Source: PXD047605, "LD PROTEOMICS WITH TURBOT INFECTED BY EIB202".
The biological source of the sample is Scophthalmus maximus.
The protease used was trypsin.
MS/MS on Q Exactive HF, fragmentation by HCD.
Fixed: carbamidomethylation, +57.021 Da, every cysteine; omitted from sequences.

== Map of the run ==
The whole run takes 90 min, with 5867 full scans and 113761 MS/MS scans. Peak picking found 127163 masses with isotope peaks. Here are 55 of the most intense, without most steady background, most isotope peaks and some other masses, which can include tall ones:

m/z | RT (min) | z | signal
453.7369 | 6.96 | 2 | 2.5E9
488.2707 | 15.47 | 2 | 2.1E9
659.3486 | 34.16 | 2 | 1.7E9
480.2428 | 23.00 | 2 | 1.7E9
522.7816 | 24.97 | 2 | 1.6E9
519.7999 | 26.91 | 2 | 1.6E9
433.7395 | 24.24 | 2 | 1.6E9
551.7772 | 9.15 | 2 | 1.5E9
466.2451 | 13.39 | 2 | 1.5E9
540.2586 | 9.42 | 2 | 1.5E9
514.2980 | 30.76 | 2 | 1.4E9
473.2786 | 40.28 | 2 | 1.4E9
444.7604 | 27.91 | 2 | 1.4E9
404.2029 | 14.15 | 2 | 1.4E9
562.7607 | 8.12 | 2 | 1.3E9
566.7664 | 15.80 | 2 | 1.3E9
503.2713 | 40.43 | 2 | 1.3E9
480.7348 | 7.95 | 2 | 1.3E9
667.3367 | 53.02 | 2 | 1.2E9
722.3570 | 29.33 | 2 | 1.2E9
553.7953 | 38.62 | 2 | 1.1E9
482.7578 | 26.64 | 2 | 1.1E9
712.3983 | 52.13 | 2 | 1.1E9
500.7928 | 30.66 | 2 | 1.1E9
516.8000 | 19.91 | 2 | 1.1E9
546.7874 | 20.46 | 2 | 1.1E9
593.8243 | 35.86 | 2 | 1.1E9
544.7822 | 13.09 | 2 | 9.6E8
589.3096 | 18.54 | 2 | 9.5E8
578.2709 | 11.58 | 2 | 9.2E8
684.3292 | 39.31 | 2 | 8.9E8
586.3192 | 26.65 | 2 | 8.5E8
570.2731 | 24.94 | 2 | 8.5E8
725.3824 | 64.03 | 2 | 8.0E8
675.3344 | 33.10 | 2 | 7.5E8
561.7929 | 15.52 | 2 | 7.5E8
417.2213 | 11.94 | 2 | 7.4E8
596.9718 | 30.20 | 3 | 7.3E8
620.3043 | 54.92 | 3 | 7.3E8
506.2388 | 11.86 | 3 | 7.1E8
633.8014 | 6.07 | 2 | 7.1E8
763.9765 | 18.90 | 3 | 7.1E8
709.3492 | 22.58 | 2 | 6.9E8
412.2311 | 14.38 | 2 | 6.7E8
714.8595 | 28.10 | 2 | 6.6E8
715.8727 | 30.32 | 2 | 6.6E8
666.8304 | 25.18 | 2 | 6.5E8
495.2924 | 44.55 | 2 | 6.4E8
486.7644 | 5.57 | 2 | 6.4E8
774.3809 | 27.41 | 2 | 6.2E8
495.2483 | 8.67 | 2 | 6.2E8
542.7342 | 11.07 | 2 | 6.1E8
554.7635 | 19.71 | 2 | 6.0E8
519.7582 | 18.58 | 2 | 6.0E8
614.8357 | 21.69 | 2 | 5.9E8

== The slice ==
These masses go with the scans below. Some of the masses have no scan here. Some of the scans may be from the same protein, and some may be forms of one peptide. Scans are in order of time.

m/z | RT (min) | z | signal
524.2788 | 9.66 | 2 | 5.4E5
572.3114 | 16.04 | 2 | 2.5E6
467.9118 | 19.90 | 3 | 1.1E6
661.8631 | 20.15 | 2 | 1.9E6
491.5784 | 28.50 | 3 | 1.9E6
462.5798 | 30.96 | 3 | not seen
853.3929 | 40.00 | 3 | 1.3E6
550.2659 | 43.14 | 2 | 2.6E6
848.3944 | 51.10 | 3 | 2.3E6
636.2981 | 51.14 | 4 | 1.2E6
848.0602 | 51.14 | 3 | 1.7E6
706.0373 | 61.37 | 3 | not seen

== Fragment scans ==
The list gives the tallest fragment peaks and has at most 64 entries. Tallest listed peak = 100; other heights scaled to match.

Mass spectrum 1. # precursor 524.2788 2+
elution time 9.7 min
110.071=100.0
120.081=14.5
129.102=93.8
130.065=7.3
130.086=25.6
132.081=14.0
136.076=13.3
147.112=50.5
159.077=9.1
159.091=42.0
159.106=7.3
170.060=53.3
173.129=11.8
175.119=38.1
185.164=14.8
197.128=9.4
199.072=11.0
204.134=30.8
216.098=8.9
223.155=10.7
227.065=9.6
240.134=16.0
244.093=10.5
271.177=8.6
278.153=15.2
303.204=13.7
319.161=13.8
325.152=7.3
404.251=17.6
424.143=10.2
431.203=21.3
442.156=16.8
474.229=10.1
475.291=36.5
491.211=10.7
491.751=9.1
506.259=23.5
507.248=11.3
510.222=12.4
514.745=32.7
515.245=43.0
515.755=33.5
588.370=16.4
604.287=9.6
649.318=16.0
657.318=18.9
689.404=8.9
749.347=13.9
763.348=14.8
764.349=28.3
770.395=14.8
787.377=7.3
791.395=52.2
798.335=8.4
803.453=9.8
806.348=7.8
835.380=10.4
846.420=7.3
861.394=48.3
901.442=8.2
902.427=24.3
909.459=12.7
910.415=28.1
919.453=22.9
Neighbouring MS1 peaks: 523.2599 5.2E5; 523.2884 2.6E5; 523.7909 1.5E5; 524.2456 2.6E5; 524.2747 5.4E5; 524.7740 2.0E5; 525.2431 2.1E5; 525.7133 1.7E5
Annotated peaks: y1 +K at 147.112 | y2 +M at 278.153 | y4 +DI at 506.259 | y7 +GVE at 791.395 | y8 +Q at 919.453 | b6 at 657.318 | b7 +I at 770.395 | b8 +M at 901.442 | y1-H2O at 129.102 | y1-NH3 at 130.086 | y8-NH3 at 902.427 | b2-NH3 at 240.134
Rank 1: KQGVEDIMK - very strong

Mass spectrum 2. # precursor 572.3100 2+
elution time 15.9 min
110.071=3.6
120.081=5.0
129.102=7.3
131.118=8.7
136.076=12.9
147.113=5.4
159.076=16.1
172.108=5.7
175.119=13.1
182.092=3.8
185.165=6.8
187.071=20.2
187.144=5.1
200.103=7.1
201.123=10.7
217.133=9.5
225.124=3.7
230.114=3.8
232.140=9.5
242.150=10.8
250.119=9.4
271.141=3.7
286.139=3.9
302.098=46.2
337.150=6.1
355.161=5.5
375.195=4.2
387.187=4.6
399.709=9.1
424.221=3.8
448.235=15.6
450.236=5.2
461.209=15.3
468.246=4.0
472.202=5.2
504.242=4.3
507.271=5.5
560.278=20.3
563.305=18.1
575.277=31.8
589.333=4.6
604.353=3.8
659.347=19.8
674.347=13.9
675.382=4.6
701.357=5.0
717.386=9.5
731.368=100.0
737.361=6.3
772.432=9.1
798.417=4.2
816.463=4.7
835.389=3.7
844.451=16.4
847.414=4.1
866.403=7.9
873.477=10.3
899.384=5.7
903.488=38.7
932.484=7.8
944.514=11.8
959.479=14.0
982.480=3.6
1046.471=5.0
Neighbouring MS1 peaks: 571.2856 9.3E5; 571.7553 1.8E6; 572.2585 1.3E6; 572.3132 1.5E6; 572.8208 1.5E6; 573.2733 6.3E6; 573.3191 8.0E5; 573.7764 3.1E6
Annotated peaks: y1 +R at 175.119 | y2 +G at 232.140 | y5 +GGD at 461.209 | y6 +V at 560.278 | y7 +V at 659.347 | y8 +L at 772.432 | y9 +T at 873.477 | y10 +A at 944.514 | b2 +QA at 200.103 | b3 +A at 271.141 | b2-H2O at 182.092 | b4-NH3 at 355.161 | b5-NH3 at 468.246 | a2 at 172.108 | parent-H2O 2+ at 563.305
Rank 1: QAATLVVGGDGR - very strong
Probable co-eluting peptide: DADIGVAEAER, charge 2, m/z 573.27; its peaks: b2 at 187.071 | b3 at 302.098 | y3 at 375.195 | b5 at 472.202 | y4 at 504.242 | y5 at 575.277 | y6 at 674.347 | y7 at 731.368 | y8 at 844.451 | y9 at 959.479

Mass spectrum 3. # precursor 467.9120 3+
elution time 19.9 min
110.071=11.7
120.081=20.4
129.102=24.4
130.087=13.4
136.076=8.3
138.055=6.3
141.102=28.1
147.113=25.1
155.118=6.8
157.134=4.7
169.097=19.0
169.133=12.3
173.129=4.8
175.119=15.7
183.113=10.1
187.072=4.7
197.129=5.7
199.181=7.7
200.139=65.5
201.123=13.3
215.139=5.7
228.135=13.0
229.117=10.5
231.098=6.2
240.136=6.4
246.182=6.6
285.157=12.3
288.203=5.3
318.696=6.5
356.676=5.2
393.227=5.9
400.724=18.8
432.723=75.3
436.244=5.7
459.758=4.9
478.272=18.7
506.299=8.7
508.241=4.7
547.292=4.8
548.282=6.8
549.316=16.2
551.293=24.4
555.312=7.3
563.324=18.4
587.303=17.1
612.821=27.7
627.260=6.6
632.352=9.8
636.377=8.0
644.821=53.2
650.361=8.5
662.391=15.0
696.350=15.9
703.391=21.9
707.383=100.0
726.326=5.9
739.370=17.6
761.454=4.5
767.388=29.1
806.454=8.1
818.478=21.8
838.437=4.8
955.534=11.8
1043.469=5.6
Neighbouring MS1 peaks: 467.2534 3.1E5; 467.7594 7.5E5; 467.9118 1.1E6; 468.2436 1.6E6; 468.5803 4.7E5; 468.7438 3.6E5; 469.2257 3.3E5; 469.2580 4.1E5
Annotated peaks: y1 +K at 147.113 | y2 +V at 246.182 | y4 +PY at 506.299 | y5 +G at 563.324 | y6 +V at 662.391 | y7 +V at 761.454 | y8 +G at 818.478 | y9 +H at 955.534 | y9 2+ at 478.272 | y11 2+ +AM(+15.99) at 587.303 | y12 2+ +D at 644.821 | b2 +LD at 229.117 | y1-H2O at 129.102 | y1-NH3 at 130.087 | y11-CH4SO 2+ at 555.312 | y12-CH4SO 2+ at 612.821 | a2 at 201.123 | int. HGVV at 393.227 | imm. H at 110.071 | imm. Y at 136.076
Rank 1: LDAM(+15.99)HGVVGPYVK - very strong
Probable co-eluting peptide: APAM(+15.99)FNIR, charge 2, m/z 468.24; its peaks: b2 at 169.097 | y1 at 175.119 | b3 at 240.136 | y2 at 288.203 | y4 at 549.316 | y5 at 696.350 | y6 at 767.388

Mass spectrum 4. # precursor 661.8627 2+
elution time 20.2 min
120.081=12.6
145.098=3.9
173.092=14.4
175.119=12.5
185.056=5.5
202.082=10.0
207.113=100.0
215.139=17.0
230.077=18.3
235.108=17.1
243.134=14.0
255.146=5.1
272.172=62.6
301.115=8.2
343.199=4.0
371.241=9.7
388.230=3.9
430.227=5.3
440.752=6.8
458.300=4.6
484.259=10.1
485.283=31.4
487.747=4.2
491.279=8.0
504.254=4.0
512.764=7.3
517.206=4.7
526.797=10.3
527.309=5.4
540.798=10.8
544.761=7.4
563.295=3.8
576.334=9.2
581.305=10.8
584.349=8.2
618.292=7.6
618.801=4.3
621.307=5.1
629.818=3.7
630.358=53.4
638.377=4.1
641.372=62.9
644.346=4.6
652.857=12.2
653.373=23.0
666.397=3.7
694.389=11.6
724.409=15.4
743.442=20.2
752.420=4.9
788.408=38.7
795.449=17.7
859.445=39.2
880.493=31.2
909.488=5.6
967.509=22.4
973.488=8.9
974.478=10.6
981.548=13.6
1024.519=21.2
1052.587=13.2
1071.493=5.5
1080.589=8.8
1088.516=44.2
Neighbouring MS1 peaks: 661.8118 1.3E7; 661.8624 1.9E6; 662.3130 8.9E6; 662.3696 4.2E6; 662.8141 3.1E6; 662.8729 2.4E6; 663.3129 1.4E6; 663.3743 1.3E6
Annotated peaks: y1 +R at 175.119 | y3 +NV at 388.230 | y5 +HI at 638.377 | y6 +N at 752.420 | y9 +SGA at 967.509 | y9 2+ at 484.259 | y10 +L at 1080.589 | y10 2+ at 540.798 | b2 +EL at 243.134 | a2 at 215.139 | parent-H2O 2+ at 652.857
Rank 1: ELLSGANHINVR - strong

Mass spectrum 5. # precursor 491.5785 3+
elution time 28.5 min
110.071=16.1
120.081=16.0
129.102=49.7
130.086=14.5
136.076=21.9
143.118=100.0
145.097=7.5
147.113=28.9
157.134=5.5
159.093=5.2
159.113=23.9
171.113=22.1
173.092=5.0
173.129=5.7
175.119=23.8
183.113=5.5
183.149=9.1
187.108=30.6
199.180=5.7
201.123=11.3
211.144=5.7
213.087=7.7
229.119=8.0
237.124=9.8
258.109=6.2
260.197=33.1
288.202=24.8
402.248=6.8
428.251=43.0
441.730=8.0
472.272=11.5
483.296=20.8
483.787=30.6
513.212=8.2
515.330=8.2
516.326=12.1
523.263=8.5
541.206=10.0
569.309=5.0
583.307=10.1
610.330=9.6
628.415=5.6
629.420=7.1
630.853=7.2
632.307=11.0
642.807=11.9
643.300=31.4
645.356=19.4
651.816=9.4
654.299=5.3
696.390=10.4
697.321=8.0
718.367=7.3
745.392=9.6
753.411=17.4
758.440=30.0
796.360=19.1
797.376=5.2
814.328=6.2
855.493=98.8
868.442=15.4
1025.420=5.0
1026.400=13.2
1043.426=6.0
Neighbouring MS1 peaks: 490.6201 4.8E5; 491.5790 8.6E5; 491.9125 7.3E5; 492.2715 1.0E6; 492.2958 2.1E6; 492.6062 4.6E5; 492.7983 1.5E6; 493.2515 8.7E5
Annotated peaks: y1 +K at 147.113 | y2 +L at 260.197 | y4 +PD at 472.272 | y5 +C at 632.307 | y6 +I at 745.392 | y7 2+ +H at 441.730 | y8 2+ +Y at 523.263 | y10 2+ +QE at 651.816 | b2 +GL at 171.113 | y1-H2O at 129.102 | y1-NH3 at 130.086 | y10-H2O 2+ at 642.807 | y10-NH3 2+ at 643.300 | a2 at 143.118 | imm. H at 110.071 | imm. Y at 136.076
Rank 1: GLQEYHICPDLK - very strong

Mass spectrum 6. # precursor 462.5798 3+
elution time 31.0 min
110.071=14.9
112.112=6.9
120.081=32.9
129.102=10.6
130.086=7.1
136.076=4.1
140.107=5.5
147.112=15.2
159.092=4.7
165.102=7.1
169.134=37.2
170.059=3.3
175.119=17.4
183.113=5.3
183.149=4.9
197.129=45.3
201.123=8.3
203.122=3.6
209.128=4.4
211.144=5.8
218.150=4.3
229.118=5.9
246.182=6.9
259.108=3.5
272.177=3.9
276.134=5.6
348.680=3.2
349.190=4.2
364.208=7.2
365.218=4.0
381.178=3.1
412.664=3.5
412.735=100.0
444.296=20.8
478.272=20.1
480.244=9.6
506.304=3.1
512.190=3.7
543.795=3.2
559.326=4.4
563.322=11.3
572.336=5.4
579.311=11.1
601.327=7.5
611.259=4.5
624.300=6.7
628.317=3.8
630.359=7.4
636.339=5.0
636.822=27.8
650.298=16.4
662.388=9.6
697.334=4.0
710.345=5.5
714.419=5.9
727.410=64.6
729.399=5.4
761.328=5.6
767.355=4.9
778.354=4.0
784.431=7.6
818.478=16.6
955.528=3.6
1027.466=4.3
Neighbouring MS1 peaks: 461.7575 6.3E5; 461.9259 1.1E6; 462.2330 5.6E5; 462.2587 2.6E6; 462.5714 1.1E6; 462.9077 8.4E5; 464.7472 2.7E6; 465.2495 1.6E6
Compared with scan 3, this peptide measures about 16.00 Da lighter. Shared peaks include that scan's y1, y2, y4, y5, y6, y8, y9 and y9 2+. Shifted by that mass, divided by the ion's charge: scan 3's y11 2+ to 579.311, y12 2+ to 636.822.
Annotated peaks: y1 +K at 147.112 | y2 +V at 246.182 | y4 +PY at 506.304 | y5 +G at 563.322 | y6 +V at 662.388 | y8 +GV at 818.478 | y9 +H at 955.528 | y9 2+ at 478.272 | y10 2+ +M at 543.795 | y11 2+ +A at 579.311 | y12 2+ +D at 636.822 | b2 +LD at 229.118 | y1-H2O at 129.102 | y1-NH3 at 130.086 | y12-NH3 2+ at 628.317 | b10-H2O 2+ at 480.244 | a2 at 201.123 | imm. H at 110.071 | imm. Y at 136.076
Rank 1: LDAMHGVVGPYVK - very strong

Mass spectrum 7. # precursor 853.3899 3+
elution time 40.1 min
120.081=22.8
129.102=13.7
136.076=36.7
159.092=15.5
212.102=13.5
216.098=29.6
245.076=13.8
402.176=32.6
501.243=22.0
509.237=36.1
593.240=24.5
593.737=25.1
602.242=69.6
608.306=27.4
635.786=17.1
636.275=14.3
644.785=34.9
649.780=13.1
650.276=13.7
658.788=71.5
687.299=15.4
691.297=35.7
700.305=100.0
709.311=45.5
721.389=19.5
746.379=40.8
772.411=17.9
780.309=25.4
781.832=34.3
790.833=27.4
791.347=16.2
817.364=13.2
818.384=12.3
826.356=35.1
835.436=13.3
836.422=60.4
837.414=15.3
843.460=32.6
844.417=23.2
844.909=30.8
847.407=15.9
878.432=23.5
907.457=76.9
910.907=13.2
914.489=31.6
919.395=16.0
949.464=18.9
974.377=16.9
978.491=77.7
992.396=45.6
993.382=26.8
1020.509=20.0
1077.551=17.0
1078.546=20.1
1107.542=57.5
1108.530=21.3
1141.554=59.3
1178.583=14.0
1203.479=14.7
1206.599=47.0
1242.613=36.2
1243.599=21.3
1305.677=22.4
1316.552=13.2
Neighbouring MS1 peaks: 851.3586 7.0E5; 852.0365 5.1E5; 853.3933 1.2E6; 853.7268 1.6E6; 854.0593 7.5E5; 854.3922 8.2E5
Annotated peaks: y4 at 509.237 | y5 +V at 608.306 | y6 +L at 721.389 | y7 +D at 836.422 | y8 +A at 907.457 | y9 +A at 978.491 | y10 +Y at 1141.554 | y11 +T at 1242.613 | b2 +ED at 245.076 | b7 at 780.309 | b9 +PD at 992.396 | b11 +PN at 1203.479 | b11 2+ at 602.242 | b12 +L at 1316.552 | b12 2+ at 658.788 | b13 2+ +T at 709.311 | b14 2+ +Y at 790.833 | b15 2+ +A at 826.356 | b17 2+ +AD at 919.395 | y1-H2O at 129.102 | y8-CH4SO at 843.460 | y9-CH4SO at 914.489 | y10-CH4SO at 1077.551 | y17-H2O 2+ at 949.464 | b9-H2O at 974.377 | b11-H2O 2+ at 593.240 | b11-NH3 2+ at 593.737 | b12-H2O 2+ at 649.780 | b12-NH3 2+ at 650.276 | b13-H2O 2+ at 700.305 | b14-H2O 2+ at 781.832 | b15-H2O 2+ at 817.364 | int. PN at 212.102 | int. NT at 216.098 | imm. F at 120.081 | imm. Y at 136.076 | y10-CH4SO isotope at 1078.546
Rank 1: EDFGGHHPDPNLTYAADLVNTM(+15.99)K - very strong

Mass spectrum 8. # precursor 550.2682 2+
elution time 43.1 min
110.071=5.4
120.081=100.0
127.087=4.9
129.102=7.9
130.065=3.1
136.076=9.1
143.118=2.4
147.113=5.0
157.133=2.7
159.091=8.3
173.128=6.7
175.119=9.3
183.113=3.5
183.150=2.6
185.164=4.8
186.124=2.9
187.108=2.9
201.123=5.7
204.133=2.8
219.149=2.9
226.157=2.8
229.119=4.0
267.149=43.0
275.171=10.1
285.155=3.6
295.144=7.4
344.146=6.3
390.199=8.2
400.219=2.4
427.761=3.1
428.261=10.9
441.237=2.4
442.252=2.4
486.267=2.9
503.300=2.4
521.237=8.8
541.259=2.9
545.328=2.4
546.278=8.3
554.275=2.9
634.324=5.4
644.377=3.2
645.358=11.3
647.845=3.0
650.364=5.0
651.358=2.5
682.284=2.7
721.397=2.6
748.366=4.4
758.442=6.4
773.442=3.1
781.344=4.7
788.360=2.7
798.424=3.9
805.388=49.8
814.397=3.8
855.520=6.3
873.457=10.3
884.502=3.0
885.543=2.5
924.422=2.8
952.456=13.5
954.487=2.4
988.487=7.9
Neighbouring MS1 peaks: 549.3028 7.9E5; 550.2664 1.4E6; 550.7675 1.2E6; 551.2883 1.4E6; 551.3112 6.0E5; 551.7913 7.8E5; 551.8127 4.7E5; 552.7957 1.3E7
Annotated peaks: y1 +K at 147.113 | y2 +G at 204.133 | y3 +A at 275.171 | y4 +D at 390.199 | y5 +M at 521.237 | y6 +L at 634.324 | y7 +N at 748.366 | y8 +G at 805.388 | y9 +F at 952.456 | b2 +FF at 295.144 | y1-H2O at 129.102 | y2-H2O at 186.124 | y2-NH3 at 187.108 | y8-NH3 at 788.360 | a2 at 267.149 | parent-H2O 2+ at 541.259 | int. GNL at 285.155 | imm. F at 120.081
Rank 1: FFGNLMDAGK - very strong

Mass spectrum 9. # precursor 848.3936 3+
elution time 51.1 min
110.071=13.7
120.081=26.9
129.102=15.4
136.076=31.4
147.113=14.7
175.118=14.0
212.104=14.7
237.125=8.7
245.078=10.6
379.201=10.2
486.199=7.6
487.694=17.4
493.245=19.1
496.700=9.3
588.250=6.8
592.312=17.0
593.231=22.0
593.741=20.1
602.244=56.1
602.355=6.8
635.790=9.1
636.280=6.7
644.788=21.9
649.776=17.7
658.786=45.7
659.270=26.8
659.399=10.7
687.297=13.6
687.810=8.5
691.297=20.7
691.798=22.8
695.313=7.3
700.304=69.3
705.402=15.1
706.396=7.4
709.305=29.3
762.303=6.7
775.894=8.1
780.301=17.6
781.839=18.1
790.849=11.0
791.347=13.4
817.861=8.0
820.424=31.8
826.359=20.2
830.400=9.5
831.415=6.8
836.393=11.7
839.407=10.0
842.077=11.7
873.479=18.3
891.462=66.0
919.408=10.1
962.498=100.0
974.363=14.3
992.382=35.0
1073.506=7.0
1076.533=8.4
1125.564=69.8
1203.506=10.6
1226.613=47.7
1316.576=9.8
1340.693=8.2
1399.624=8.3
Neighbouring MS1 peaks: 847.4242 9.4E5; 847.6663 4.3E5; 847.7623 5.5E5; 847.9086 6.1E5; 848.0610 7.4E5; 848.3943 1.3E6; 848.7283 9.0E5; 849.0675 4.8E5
Annotated peaks: y1 +K at 147.113 | y3 +TM at 379.201 | y4 +N at 493.245 | y5 +V at 592.312 | y6 +L at 705.402 | y7 +D at 820.424 | y8 +A at 891.462 | y9 +A at 962.498 | y10 +Y at 1125.564 | y11 +T at 1226.613 | y14 2+ +PNL at 775.894 | b2 +ED at 245.078 | b7 at 780.301 | b9 +PD at 992.382 | b9 2+ at 496.700 | b11 2+ +PN at 602.244 | b12 +L at 1316.576 | b12 2+ at 658.786 | b13 2+ +T at 709.305 | b14 2+ +Y at 790.849 | b15 2+ +A at 826.359 | b17 2+ +AD at 919.408 | y1-H2O at 129.102 | b7-H2O at 762.303 | b9-H2O at 974.363 | b9-H2O 2+ at 487.694 | b11-H2O 2+ at 593.231 | b11-NH3 2+ at 593.741 | b12-H2O 2+ at 649.776 | b13-H2O at 1399.624 | b13-H2O 2+ at 700.304 | b14-H2O 2+ at 781.839 | b15-NH3 2+ at 817.861 | b20-H2O 2+ at 1073.506 | int. PN at 212.104 | imm. H at 110.071 | imm. F at 120.081 | imm. Y at 136.076 | b14 2+ isotope at 791.347
Rank 1: EDFGGHHPDPNLTYAADLVNTMK as its M+1 isotope - very strong

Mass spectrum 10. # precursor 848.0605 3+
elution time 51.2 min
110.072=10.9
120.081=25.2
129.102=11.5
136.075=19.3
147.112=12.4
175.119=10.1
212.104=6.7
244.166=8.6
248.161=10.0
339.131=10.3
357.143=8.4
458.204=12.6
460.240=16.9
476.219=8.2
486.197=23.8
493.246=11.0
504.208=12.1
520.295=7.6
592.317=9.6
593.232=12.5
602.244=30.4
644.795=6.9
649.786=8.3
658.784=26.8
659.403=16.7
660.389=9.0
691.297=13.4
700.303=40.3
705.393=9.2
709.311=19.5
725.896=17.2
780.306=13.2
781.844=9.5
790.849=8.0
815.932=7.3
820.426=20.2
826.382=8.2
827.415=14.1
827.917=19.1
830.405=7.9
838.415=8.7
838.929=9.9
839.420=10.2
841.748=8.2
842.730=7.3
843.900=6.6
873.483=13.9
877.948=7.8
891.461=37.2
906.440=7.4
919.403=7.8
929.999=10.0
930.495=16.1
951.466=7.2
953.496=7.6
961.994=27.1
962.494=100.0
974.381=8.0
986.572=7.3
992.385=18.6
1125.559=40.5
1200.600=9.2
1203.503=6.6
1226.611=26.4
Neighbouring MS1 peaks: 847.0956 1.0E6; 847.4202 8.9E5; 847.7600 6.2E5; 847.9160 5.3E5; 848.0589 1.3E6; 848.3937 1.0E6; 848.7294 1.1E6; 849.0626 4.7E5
Against scan 7, this peptide measures about 15.99 Da lighter. The peaks in common include that scan's b7, b9, b11, b11 2+, b12 2+, b13 2+, b14 2+ and b17 2+. Moved by the same mass: scan 7's y4 to 493.246, y5 to 592.317, y6 to 705.393, y7 to 820.426, y8 to 891.461.
Annotated peaks: y1 +K at 147.112 | y4 +NTM at 493.246 | y5 +V at 592.317 | y6 +L at 705.393 | y7 +D at 820.426 | y8 +A at 891.461 | y9 +A at 962.494 | y10 +Y at 1125.559 | y11 +T at 1226.611 | b7 at 780.306 | b9 +PD at 992.385 | b11 +PN at 1203.503 | b11 2+ at 602.244 | b12 2+ +L at 658.784 | b13 2+ +T at 709.311 | b14 2+ +Y at 790.849 | b17 2+ +AAD at 919.403 | y1-H2O at 129.102 | y4-NH3 at 476.219 | b9-H2O at 974.381 | b11-H2O 2+ at 593.232 | b12-H2O 2+ at 649.786 | b13-H2O 2+ at 700.303 | b14-H2O 2+ at 781.844 | int. PN at 212.104 | imm. H at 110.072 | imm. F at 120.081 | imm. Y at 136.075
Rank 1: EDFGGHHPDPNLTYAADLVNTMK - very strong

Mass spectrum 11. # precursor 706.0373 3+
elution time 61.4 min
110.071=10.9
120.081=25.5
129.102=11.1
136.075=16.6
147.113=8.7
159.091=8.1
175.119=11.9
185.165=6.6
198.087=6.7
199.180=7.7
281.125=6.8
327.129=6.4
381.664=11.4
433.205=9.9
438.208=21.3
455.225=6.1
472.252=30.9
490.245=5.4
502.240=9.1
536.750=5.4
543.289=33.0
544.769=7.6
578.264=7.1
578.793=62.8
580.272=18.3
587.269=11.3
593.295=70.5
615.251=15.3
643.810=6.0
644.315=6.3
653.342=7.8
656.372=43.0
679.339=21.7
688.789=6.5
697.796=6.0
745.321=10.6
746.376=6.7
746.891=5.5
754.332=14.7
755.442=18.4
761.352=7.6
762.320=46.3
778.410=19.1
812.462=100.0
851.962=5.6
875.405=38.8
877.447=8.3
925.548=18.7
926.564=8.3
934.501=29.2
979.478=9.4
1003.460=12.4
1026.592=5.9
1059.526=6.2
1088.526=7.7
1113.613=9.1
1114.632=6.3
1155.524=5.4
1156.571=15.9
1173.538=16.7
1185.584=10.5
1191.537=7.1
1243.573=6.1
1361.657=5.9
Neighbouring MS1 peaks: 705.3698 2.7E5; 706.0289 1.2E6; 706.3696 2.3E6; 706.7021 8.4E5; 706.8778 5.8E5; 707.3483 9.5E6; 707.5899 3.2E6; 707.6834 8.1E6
Annotated peaks: y1 +R at 175.119 | y4 +PAE at 472.252 | y5 +A at 543.289 | y6 +I at 656.372 | y7 +V at 755.442 | y8 +G at 812.462 | y9 +I at 925.548 | y10 +T at 1026.592 | b5 at 615.251 | b6 +F at 762.320 | b6 2+ at 381.664 | b7 +I at 875.405 | b7 2+ at 438.208 | b8 +Q at 1003.460 | b8 2+ at 502.240 | b10 +ST at 1191.537 | b12 +IG at 1361.657 | y4-NH3 at 455.225 | b9-H2O 2+ at 536.750 | b10-H2O at 1173.538 | b10-H2O 2+ at 587.269 | b11-H2O 2+ at 643.810 | imm. H at 110.071 | imm. F at 120.081 | imm. Y at 136.075 | b11-H2O 2+ isotope at 644.315
Rank 1: HYAENFIQSTIGVIAPAER - strong

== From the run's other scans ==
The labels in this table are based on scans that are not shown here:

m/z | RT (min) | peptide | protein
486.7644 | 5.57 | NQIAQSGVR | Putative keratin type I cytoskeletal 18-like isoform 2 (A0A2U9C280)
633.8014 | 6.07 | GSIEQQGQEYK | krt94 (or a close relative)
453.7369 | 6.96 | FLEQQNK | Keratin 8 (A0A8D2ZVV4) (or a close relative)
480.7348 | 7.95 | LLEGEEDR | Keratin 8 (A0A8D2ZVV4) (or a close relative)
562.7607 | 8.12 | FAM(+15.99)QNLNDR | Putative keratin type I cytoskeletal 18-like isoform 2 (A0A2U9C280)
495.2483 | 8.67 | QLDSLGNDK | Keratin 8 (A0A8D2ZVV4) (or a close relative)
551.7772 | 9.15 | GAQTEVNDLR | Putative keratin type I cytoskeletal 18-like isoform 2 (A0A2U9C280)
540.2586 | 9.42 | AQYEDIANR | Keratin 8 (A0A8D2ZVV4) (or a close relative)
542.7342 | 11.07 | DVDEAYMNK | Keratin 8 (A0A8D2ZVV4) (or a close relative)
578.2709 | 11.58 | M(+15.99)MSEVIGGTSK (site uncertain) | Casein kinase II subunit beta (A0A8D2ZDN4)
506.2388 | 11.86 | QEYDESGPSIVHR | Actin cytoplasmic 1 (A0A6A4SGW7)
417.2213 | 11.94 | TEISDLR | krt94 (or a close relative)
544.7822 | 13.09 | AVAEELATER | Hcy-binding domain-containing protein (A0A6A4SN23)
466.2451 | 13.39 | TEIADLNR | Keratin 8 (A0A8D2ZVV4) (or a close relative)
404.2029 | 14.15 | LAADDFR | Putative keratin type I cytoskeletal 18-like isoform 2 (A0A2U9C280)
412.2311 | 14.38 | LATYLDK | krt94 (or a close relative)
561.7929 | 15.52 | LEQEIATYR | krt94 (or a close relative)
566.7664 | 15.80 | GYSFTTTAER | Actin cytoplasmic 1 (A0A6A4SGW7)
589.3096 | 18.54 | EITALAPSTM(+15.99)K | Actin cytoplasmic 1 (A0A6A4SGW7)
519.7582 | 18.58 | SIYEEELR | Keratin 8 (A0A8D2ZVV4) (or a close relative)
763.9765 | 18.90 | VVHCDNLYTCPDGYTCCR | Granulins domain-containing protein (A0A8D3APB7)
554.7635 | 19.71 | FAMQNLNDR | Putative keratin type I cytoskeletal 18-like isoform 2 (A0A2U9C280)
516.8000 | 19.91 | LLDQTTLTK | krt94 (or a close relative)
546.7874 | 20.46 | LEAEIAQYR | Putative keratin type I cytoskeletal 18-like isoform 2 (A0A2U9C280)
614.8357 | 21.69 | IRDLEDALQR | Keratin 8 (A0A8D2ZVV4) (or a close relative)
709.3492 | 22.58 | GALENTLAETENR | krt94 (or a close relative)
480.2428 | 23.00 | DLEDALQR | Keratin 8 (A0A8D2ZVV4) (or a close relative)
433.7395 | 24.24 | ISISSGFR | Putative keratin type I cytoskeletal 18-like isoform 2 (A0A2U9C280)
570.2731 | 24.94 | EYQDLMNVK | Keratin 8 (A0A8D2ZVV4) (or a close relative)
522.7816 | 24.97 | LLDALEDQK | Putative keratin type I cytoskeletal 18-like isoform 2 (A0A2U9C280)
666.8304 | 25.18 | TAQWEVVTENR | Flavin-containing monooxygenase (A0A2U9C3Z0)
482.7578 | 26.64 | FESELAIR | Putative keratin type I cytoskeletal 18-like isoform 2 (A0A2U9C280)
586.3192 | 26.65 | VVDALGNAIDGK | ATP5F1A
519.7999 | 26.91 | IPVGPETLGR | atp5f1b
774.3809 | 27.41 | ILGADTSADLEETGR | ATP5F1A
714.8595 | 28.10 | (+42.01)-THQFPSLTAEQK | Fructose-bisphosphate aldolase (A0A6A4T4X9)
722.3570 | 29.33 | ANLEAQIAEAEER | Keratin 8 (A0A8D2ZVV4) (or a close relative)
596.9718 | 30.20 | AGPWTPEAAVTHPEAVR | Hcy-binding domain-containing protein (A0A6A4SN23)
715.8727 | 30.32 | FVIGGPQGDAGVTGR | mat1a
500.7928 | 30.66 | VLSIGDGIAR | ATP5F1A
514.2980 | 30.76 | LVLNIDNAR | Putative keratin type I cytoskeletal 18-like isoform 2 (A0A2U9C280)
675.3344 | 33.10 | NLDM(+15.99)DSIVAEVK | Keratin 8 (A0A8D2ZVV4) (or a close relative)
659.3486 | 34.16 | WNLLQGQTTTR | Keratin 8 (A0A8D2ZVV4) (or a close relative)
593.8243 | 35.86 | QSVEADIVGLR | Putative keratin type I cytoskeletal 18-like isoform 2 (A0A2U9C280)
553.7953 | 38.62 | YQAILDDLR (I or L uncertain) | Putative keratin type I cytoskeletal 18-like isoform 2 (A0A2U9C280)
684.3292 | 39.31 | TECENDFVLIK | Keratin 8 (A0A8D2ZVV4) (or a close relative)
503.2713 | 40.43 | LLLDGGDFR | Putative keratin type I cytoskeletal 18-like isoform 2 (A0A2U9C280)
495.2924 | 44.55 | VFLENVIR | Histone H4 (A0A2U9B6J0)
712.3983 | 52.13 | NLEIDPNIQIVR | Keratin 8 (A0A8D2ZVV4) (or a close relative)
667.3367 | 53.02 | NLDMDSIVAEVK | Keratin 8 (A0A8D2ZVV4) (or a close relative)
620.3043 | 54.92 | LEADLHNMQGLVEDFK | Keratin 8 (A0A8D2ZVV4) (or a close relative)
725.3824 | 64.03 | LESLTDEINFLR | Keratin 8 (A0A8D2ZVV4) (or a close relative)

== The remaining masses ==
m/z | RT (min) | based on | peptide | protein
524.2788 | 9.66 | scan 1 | KQGVEDIMK | EF-hand calcium-binding domain-containing protein 7 (A0A6A4T6E9)
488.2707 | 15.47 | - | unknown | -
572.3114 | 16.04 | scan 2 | QAATLVVGGDGR | EF-hand calcium-binding domain-containing protein 7 (A0A6A4T6E9)
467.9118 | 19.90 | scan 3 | LDAM(+15.99)HGVVGPYVK | EF-hand calcium-binding domain-containing protein 7 (A0A6A4T6E9)
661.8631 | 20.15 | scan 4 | ELLSGANHINVR | EF-hand calcium-binding domain-containing protein 7 (A0A6A4T6E9)
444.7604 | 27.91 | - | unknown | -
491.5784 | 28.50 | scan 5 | GLQEYHICPDLK | EF-hand calcium-binding domain-containing protein 7 (A0A6A4T6E9)
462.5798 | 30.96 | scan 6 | LDAMHGVVGPYVK | EF-hand calcium-binding domain-containing protein 7 (A0A6A4T6E9)
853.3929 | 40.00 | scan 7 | EDFGGHHPDPNLTYAADLVNTM(+15.99)K | EF-hand calcium-binding domain-containing protein 7 (A0A6A4T6E9)
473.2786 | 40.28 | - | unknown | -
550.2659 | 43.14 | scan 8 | FFGNLMDAGK | EF-hand calcium-binding domain-containing protein 7 (A0A6A4T6E9)
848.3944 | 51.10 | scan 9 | EDFGGHHPDPNLTYAADLVNTMK as its M+1 isotope | EF-hand calcium-binding domain-containing protein 7 (A0A6A4T6E9)
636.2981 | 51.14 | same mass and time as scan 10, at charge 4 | EDFGGHHPDPNLTYAADLVNTMK | EF-hand calcium-binding domain-containing protein 7 (A0A6A4T6E9)
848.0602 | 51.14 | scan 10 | EDFGGHHPDPNLTYAADLVNTMK | EF-hand calcium-binding domain-containing protein 7 (A0A6A4T6E9)
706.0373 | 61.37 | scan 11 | HYAENFIQSTIGVIAPAER | EF-hand calcium-binding domain-containing protein 7 (A0A6A4T6E9)

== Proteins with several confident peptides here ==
- Scans 1, 2, 3, 4, 5, 6, 7, 8, 9, 10 and 11: 8 peptides of EF-hand calcium-binding domain-containing protein 7 (F2P81_005419, A0A6A4T6E9). These scans cover residues 627-657, 746-757, 802-826, 847-869, 953-962 and 998-1006 of its 1464 residues.